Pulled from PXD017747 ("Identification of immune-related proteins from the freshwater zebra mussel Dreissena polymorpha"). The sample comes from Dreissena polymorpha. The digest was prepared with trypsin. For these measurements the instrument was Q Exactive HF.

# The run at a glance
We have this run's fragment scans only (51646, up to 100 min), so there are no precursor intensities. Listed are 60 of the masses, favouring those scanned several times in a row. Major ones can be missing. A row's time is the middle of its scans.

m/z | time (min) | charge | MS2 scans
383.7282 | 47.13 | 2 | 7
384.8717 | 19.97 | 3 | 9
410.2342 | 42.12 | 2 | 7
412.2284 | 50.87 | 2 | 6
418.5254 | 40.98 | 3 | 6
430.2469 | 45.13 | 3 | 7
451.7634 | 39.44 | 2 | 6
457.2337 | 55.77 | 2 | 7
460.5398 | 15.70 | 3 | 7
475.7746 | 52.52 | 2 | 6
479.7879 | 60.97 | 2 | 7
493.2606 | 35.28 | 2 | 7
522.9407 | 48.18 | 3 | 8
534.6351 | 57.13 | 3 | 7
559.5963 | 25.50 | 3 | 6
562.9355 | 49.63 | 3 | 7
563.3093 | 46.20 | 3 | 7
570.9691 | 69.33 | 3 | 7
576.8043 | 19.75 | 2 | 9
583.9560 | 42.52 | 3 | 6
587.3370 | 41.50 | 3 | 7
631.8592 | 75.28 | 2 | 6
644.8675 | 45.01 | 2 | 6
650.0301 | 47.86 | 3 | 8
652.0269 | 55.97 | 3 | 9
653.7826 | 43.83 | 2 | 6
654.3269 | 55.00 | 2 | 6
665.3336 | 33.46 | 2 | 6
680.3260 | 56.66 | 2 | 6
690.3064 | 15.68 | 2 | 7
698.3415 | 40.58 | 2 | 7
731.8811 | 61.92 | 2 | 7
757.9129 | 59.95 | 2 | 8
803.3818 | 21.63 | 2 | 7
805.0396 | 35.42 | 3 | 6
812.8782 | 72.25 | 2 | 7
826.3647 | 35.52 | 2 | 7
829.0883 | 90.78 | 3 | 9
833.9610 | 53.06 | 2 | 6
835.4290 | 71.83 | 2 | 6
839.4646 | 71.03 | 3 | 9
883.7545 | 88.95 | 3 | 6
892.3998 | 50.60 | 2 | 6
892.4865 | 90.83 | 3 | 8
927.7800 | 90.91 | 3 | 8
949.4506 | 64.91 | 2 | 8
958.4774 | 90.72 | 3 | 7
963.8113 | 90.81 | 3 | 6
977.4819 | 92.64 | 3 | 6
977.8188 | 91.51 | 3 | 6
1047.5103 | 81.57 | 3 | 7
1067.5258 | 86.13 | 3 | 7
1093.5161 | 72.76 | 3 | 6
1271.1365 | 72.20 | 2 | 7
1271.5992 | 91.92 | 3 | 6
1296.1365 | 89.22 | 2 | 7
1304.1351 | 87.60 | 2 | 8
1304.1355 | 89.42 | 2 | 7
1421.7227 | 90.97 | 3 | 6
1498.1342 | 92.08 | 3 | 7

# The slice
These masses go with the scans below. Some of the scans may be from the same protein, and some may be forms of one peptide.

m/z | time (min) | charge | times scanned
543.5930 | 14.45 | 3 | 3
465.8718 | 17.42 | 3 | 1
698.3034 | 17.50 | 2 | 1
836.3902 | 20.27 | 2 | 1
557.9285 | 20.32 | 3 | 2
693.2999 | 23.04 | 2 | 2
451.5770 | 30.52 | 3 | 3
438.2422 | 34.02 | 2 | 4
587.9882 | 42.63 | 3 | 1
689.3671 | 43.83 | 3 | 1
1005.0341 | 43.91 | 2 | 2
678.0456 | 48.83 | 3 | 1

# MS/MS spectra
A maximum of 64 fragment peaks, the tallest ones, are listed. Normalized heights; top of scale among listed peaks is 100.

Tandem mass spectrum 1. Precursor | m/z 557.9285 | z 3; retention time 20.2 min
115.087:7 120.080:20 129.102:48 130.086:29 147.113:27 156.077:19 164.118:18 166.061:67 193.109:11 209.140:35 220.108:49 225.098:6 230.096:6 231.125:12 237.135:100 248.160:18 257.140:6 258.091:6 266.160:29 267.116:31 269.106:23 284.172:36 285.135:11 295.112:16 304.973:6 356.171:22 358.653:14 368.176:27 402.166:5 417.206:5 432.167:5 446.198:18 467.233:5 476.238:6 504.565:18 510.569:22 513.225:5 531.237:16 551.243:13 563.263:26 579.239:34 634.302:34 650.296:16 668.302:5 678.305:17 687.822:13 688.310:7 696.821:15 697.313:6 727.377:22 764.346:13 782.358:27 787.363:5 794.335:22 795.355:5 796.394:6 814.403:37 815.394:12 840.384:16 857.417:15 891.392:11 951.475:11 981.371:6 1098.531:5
Top candidate: no peptide assigned

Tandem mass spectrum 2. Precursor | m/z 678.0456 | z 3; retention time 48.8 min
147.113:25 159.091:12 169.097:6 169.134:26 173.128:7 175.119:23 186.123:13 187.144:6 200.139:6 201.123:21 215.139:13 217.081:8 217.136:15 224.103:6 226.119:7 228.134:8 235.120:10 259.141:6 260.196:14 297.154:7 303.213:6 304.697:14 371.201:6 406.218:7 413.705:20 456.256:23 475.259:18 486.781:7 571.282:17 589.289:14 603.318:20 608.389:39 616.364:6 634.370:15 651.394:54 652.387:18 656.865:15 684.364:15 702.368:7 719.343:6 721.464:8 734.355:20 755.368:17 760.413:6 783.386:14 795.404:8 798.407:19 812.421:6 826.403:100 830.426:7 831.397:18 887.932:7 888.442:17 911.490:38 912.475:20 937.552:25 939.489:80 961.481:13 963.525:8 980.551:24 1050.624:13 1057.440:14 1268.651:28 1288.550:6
Top candidate: VRDPETGAIITDIPHK[Carbamyl]VK (confidence 35%); else none of these (confidence 65%)
Protein: Uncharacterized protein (DPMN_037781, A0A9D4ME16), if the peptide is right
Fragment annotation: b8 (826.40) | b9 (939.49) | y5 (651.39) | a9 (911.49) | b12 (1268.65) | y1 (147.11) | y8 (980.55) | b8 2+ (413.71) | a8 (798.41) | b7 (755.37) | y5-NH3 (634.37) | y8-NH3 (963.53) | b4-NH3 2+ (226.12) | internal-PHK[Carbamyl] (406.22) | b3 (371.20)

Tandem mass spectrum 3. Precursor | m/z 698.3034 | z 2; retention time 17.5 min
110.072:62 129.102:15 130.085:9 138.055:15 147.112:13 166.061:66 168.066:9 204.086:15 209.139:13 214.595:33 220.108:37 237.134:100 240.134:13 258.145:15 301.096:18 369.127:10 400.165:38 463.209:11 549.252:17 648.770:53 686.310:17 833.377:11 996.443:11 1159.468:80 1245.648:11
Top candidate: VHM[Dioxidation]YFHSGEEK (confidence 90%)
Protein: Superoxide dismutase copper/zinc binding domain-containing protein (DPMN_117744, A0A9D4JL19)
Fragment annotation: b2 (237.13) | y9 (1159.47) | immonium H (110.07) | y10 2+ (648.77) | b3 (400.17) | internal-HM[Dioxidation] (301.10) | y5 (549.25) | y6 (686.31) | y2-H2O (258.15) | y1-H2O (129.10) | y1 (147.11) | a2 (209.14) | y7 (833.38) | y8 (996.44) | y1-NH3 (130.09)

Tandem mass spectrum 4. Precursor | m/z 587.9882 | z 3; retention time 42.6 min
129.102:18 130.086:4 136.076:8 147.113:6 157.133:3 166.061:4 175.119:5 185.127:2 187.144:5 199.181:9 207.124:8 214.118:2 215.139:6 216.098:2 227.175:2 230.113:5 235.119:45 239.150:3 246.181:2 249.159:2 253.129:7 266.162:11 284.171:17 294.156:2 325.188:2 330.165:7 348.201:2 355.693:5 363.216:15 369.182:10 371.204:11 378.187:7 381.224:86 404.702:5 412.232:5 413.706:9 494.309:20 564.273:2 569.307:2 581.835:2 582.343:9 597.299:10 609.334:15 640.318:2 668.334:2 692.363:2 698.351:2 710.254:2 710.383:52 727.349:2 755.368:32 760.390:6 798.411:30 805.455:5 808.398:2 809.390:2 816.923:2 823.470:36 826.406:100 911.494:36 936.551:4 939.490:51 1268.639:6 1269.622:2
Top candidate: VRDPETGAIITDIPHK (confidence 99%)
Protein: Uncharacterized protein (DPMN_037781, A0A9D4ME16)
Fragment annotation: b8 (826.41) | y3 (381.22) | y6 (710.38) | b9 (939.49) | internal-PH (235.12) | a9 (911.49) | y7 (823.47) | b7 (755.37) | a8 (798.41) | y4 (494.31) | y1-H2O (129.10) | y2 (284.17) | y3-H2O (363.22) | y5 (609.33) | b3 (371.20) | y2-H2O (266.16) | b5 (597.30) | b7-H2O 2+ (369.18) | internal-II-CO (199.18) | b8 2+ (413.71) | internal-PH-CO (207.12) | internal-ITD (330.17) | b7 2+ (378.19) | b12 (1268.64) | internal-IT (215.14) | y1 (147.11) | y6 2+ (355.69) | y7 2+ (412.23) | y7-H2O (805.46) | b8-H2O 2+ (404.70) | internal-IT-CO (187.14) | internal-TGA (230.11) | y8 (936.55) | y1-NH3 (130.09) | internal-AI-CO (157.13) | b2-NH3 (239.15) | internal-II (227.18) | b6 (698.35) | internal-IPH (348.20) | internal-AI (185.13) | a5 (569.31) | b8-H2O (808.40)

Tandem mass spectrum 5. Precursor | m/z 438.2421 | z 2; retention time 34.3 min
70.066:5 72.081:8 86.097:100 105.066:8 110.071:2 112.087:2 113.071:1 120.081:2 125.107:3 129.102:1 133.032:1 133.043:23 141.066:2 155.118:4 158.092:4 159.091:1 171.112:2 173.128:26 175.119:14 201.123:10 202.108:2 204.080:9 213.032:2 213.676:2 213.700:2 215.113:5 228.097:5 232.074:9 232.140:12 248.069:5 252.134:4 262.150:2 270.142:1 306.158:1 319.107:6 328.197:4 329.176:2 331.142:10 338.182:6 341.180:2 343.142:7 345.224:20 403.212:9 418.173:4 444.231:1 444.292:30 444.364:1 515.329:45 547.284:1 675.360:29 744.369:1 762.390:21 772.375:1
Top candidate: LSC[Carbamidomethyl]AVIGR (confidence 99%)
Protein: Superoxide dismutase copper/zinc binding domain-containing protein (DPMN_117744, A0A9D4JL19)
Fragment annotation: immonium L/I (86.10) | y5 (515.33) | y4 (444.29) | y6 (675.36) | a2 (173.13) | immonium C(cam) (133.04) | y7 (762.39) | y3 (345.22) | y1 (175.12) | y2 (232.14) | internal-C[Carbamidomethyl]AV (331.14) | b2 (201.12) | internal-C[Carbamidomethyl]A (232.07) | internal-C[Carbamidomethyl]A-CO (204.08) | immonium V (72.08) | b3-H2O (343.14) | internal-SC[Carbamidomethyl]A (319.11) | y6 2+ (338.18) | internal-SC[Carbamidomethyl] (248.07) | y2-NH3 (215.11) | y3-NH3 (328.20) | internal-SC[Carbamidomethyl]AV (418.17) | y1-NH3 (158.09) | immonium R-NH3 (112.09) | internal-AV (171.11)

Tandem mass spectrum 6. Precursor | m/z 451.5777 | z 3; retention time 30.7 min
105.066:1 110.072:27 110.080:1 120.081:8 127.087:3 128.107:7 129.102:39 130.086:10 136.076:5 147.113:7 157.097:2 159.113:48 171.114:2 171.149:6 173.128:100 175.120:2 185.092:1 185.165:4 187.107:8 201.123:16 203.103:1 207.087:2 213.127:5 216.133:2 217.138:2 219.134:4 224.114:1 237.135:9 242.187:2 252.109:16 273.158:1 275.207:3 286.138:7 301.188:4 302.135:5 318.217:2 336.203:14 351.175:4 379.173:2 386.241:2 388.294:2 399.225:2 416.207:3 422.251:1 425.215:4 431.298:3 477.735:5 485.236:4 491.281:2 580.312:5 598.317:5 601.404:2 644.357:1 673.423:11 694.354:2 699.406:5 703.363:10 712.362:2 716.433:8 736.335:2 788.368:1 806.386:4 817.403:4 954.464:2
Top candidate: SIVVHNPDGSKLS (confidence 85%); else none of these (confidence 15%)
Protein: Superoxide dismutase copper/zinc binding domain-containing protein (DPMN_117744, A0A9D4JL19)
Fragment annotation: a2 (173.13) | immonium H (110.07) | b2 (201.12) | internal-VVH (336.20) | y7 (703.36) | y9 2+ (477.74) | internal-PDGSKL (598.32) | internal-PDGSK (485.24) | y8 (817.40) | internal-VHN (351.18) | y2 (219.13) | y5 (491.28) | y9 (954.46) | internal-GSKL (386.24) | internal-GSK (273.16)

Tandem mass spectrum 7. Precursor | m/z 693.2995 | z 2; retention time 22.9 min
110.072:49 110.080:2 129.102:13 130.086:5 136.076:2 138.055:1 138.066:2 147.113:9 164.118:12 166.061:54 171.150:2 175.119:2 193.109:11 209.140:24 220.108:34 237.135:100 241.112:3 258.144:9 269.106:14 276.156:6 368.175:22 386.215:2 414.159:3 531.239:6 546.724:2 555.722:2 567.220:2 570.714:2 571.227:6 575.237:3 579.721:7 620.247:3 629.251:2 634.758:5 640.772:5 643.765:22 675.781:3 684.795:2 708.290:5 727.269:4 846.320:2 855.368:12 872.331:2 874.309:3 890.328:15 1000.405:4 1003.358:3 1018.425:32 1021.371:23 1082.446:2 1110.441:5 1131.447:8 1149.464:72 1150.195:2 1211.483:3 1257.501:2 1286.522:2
Relative to scan 3, this peptide measures about 10.01 Da lighter. Recurring here: scan 3's b2 and y1. Moved by the same mass, divided by the ion's charge: that scan's y9 to 1149.46, y10 2+ to 643.77.
Top candidate: VHMYFHSGEEK, carrying a sodium ion in place of a proton (+21.982 Da) at an undetermined site (confidence 90%)
Protein: Superoxide dismutase copper/zinc binding domain-containing protein (DPMN_117744, A0A9D4JL19)
Fragment annotation: b2 (237.14) | y9 (1149.46) | immonium H (110.07) | y8 (1018.43) | a2 (209.14) | y10 2+ (643.77) | b3 (368.18) | internal-HM (269.11) | y1-H2O (129.10) | y7 (855.37) | y2-H2O (258.14) | y1 (147.11) | y9-H2O (1131.45) | b4 (531.24) | y2 (276.16) | y10-H2O 2+ (634.76) | b9 (1110.44) | y6 (708.29) | y1-NH3 (130.09) | y8-H2O (1000.41) | internal-HM-CO (241.11) | b10 2+ (620.25) | y9 2+ (575.24) | a9 (1082.45) | y10 (1286.52) | b9 2+ (555.72) | immonium Y (136.08) | b9-H2O 2+ (546.72)

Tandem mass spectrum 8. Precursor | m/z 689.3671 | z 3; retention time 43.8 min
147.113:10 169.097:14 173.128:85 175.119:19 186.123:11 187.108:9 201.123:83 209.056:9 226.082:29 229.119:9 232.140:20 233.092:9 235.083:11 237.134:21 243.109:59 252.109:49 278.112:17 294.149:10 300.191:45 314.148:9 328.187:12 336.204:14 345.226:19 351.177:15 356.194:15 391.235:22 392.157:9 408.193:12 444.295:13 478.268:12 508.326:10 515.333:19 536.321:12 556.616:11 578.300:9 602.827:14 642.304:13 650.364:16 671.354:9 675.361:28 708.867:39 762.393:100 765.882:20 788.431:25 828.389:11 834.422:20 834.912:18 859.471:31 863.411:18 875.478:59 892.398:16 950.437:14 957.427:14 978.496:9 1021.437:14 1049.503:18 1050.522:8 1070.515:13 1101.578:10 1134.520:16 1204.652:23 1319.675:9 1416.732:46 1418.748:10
Relative to scan 6, the neutral mass is about 713.37 Da heavier. Recurring here: scan 6's b2. Moved by the same mass, divided by the ion's charge: that scan's y5 to 1204.65 (y11 here), y7 to 1416.73 (y13 here), y9 2+ to 834.42 (y15 2+ here).
Top candidate: SIVVHNPDGSK[Carbamidomethyl]LSC[Carbamidomethyl]AVIGR (confidence 70%); else none of these (confidence 30%)
Protein: Superoxide dismutase copper/zinc binding domain-containing protein (DPMN_117744, A0A9D4JL19), if the peptide is right
Fragment annotation: y7 (762.39) | a2 (173.13) | b2 (201.12) | y8 (875.48) | internal-HN (252.11) | y13 (1416.73) | b3 (300.19) | y13 2+ (708.87) | y6 (675.36) | y11 (1204.65) | internal-VH (237.13) | y14 2+ (765.88) | y15 2+ (834.42) | y2 (232.14) | y3 (345.23) | y5 (515.33) | y1 (175.12) | b6 (650.36) | internal-VHN (351.18) | internal-VVH (336.20) | y11 2+ (602.83) | y4 (444.30) | b5 (536.32) | a5 (508.33) | y12 (1319.68)

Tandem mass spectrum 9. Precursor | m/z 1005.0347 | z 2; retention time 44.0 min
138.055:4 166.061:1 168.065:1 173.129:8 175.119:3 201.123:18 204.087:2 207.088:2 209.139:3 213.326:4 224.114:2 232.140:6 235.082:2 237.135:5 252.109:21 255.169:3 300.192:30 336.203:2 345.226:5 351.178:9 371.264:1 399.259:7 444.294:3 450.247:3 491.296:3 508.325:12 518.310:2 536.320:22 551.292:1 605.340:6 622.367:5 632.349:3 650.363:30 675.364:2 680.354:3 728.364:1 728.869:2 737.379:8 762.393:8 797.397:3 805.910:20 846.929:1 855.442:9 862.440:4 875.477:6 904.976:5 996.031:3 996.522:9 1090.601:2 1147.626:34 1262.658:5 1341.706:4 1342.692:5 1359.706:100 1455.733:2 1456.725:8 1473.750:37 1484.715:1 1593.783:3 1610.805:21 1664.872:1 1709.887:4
Relative to scan 6, the neutral mass is about 656.34 Da heavier. Shared peaks include scan 6's b2. Shifted by that mass: that scan's y2 to 875.48 (y8 here), y5 to 1147.63 (y11 here), y7 to 1359.71 (y13 here), y8 to 1473.75 (y14 here), y9 to 1610.81 (y15 here).
Top candidate: SIVVHNPDGSKLSC[Carbamidomethyl]AVIGR (confidence 99%)
Protein: Superoxide dismutase copper/zinc binding domain-containing protein (DPMN_117744, A0A9D4JL19)
Fragment annotation: y13 (1359.71) | y14 (1473.75) | y11 (1147.63) | b6 (650.36) | b3 (300.19) | b5 (536.32) | internal-HN (252.11) | y15 (1610.81) | y15 2+ (805.91) | b2 (201.12) | a5 (508.33) | precursor-NH3 2+ (996.52) | internal-VHN (351.18) | y16 2+ (855.44) | y14-NH3 (1456.73) | y7 (762.39) | a2 (173.13) | y14 2+ (737.38) | b4 (399.26) | y2 (232.14) | y8 (875.48) | a6 (622.37) | internal-VH (237.14) | y12 (1262.66) | y13-NH3 (1342.69) | y17 2+ (904.98) | y3 (345.23) | y13-H2O (1341.71) | y16 (1709.89) | b8 (862.44) | y15-NH3 2+ (797.40) | y1 (175.12) | b6-H2O (632.35) | y13 2+ (680.35) | y15-NH3 (1593.78) | precursor-H2O 2+ (996.03) | y4 (444.29) | internal-VVHN (450.25) | internal-VH-CO (209.14) | y6 (675.36) | b5-H2O (518.31) | internal-HN-CO (224.11) | y10 (1090.60) | y14-NH3 2+ (728.87) | internal-VVH (336.20) | y14-H2O (1455.73) | a4 (371.26) | y16-NH3 2+ (846.93) | y14-H2O 2+ (728.36)

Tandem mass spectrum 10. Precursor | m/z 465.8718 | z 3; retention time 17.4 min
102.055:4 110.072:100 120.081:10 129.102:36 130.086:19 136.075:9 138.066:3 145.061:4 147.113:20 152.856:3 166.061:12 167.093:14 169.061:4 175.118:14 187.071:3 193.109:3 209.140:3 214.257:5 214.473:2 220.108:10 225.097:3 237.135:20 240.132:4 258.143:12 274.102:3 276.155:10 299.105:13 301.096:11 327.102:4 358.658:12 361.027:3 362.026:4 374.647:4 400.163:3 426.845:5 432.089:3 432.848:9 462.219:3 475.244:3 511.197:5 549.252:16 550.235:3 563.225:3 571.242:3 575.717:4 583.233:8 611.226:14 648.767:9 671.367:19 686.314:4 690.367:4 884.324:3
The same neutral mass as scan 3, at another charge and at about the same time. Recurring here: scan 3's b2, b3, y1, y5, y6 and y10 2+.
Top candidate: VHM[Dioxidation]YFHSGEEK (confidence 90%)
Protein: Superoxide dismutase copper/zinc binding domain-containing protein (DPMN_117744, A0A9D4JL19)
Fragment annotation: immonium H (110.07) | y1-H2O (129.10) | y1 (147.11) | b2 (237.14) | y1-NH3 (130.09) | y5 (549.25) | internal-HM[Dioxidation]YF (611.23) | internal-M[Dioxidation]Y-CO (299.11) | y2-H2O (258.14) | internal-HM[Dioxidation] (301.10) | immonium F (120.08) | y2 (276.16) | y10 3+ (432.85) | immonium Y (136.08) | y10 2+ (648.77) | y6 (686.31) | internal-SG (145.06) | internal-GE-H2O (169.06) | internal-M[Dioxidation]Y (327.10) | immonium E (102.06) | a2 (209.14) | internal-GE (187.07) | internal-SGE (274.10) | b4 (563.23) | y9-H2O 2+ (571.24) | b3 (400.16) | y4 (462.22) | internal-HS (225.10)

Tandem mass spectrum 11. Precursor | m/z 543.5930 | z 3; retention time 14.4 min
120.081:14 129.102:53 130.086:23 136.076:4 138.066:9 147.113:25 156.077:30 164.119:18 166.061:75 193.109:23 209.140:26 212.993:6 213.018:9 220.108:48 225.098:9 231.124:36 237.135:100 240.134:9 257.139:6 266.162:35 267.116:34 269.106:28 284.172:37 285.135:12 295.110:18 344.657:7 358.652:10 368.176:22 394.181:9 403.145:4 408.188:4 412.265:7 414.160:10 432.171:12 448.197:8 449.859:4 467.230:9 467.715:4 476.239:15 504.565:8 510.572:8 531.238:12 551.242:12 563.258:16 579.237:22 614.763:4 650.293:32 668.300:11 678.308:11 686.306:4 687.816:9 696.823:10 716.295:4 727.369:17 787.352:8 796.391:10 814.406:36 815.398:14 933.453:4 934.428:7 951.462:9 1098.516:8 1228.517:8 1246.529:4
Compared with scan 10, this peptide measures about 233.16 Da heavier. Recurring here: that scan's b2 and y1. Shifted by that mass, divided by the ion's charge: that scan's y10 3+ to 510.57 (y12 3+ here).
Top candidate: VHMYFHSGEEKHK (confidence 99%)
Protein: Superoxide dismutase copper/zinc binding domain-containing protein (DPMN_117744, A0A9D4JL19)
Fragment annotation: b2 (237.14) | y1-H2O (129.10) | y2 (284.17) | y7 (814.41) | y2-H2O (266.16) | a2 (209.14) | y1 (147.11) | y1-NH3 (130.09) | internal-HMYF (579.24) | b3 (368.18) | y6 (727.37) | y8 2+ (476.24) | immonium F (120.08) | b4 (531.24) | internal-HMY (432.17) | b5 (678.31) | y11 2+ (696.82) | y7-H2O (796.39) | y8 (951.46) | y11-H2O 2+ (687.82) | y8-H2O 2+ (467.23) | y12 3+ (510.57) | internal-YFH (448.20) | y3 (412.27) | y8-H2O (933.45) | immonium Y (136.08) | b6 2+ (408.19) | internal-SGEE (403.15)

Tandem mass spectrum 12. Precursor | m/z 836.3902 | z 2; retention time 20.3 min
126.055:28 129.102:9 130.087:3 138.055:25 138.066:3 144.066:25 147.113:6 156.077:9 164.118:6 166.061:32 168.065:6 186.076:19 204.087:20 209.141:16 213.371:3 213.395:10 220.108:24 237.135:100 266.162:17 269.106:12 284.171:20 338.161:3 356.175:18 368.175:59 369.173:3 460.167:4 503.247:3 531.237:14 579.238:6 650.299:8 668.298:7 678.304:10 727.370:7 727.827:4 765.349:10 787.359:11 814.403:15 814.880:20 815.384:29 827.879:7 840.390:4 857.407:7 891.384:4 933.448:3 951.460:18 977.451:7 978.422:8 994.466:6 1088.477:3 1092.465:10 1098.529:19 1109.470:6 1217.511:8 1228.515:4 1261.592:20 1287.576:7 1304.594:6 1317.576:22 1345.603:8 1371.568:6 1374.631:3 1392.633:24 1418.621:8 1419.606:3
Relative to scan 11, the neutral mass is about 43.01 Da heavier. Shared peaks include that scan's b2, b3, b4, b5, y1 and y2. Moved by the same mass: that scan's y7 to 857.41, y8 to 994.47.
Top candidate: VHMYFHSGEEK[Carbamyl]HK (confidence 75%); else none of these (confidence 25%)
Protein: Superoxide dismutase copper/zinc binding domain-containing protein (DPMN_117744, A0A9D4JL19), if the peptide is right
Fragment annotation: b2 (237.14) | b3 (368.18) | y2 (284.17) | y2-H2O (266.16) | a2 (209.14) | b4 (531.24) | b5 (678.30) | y1-H2O (129.10) | y11-NH3 (1418.62) | b10 (1217.51) | y10-NH3 (1287.58) | y8-NH3 (977.45) | y7 (857.41) | precursor-NH3 2+ (827.88) | internal-HMYF (579.24) | y8 (994.47) | b11-NH3 (1371.57) | y1 (147.11) | y10 (1304.59) | y7-NH3 (840.39) | b9 (1088.48) | y1-NH3 (130.09)

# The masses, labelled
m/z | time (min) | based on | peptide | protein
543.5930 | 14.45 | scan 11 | VHMYFHSGEEKHK | Superoxide dismutase copper/zinc binding domain-containing protein (A0A9D4JL19)
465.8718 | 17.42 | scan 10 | VHM[Dioxidation]YFHSGEEK | Superoxide dismutase copper/zinc binding domain-containing protein (A0A9D4JL19)
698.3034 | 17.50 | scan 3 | VHM[Dioxidation]YFHSGEEK | Superoxide dismutase copper/zinc binding domain-containing protein (A0A9D4JL19)
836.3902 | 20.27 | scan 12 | VHMYFHSGEEK[Carbamyl]HK (uncertain) | Superoxide dismutase copper/zinc binding domain-containing protein (A0A9D4JL19), if the peptide is right
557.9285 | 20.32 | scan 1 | unlabelled | -
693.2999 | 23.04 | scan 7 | VHMYFHSGEEK + a sodium ion in place of a proton (+21.982 Da) (site open) | Superoxide dismutase copper/zinc binding domain-containing protein (A0A9D4JL19)
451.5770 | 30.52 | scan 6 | SIVVHNPDGSKLS | Superoxide dismutase copper/zinc binding domain-containing protein (A0A9D4JL19)
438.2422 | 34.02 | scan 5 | LSC[Carbamidomethyl]AVIGR | Superoxide dismutase copper/zinc binding domain-containing protein (A0A9D4JL19)
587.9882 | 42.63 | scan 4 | VRDPETGAIITDIPHK | Uncharacterized protein (A0A9D4ME16)
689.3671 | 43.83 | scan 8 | SIVVHNPDGSK[Carbamidomethyl]LSC[Carbamidomethyl]AVIGR (uncertain) | Superoxide dismutase copper/zinc binding domain-containing protein (A0A9D4JL19), if the peptide is right
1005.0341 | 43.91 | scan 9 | SIVVHNPDGSKLSC[Carbamidomethyl]AVIGR | Superoxide dismutase copper/zinc binding domain-containing protein (A0A9D4JL19)
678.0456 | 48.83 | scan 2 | VRDPETGAIITDIPHK[Carbamyl]VK (only a guess) | Uncharacterized protein (A0A9D4ME16), if the peptide is right

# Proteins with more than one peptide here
- Scans 3, 5, 6, 7, 9, 10 and 11: 5 peptides of Superoxide dismutase copper/zinc binding domain-containing protein (DPMN_117744, A0A9D4JL19). These scans cover residues 78-90 and 223-241 of its 268 residues. Scans 8 and 12 may belong here too.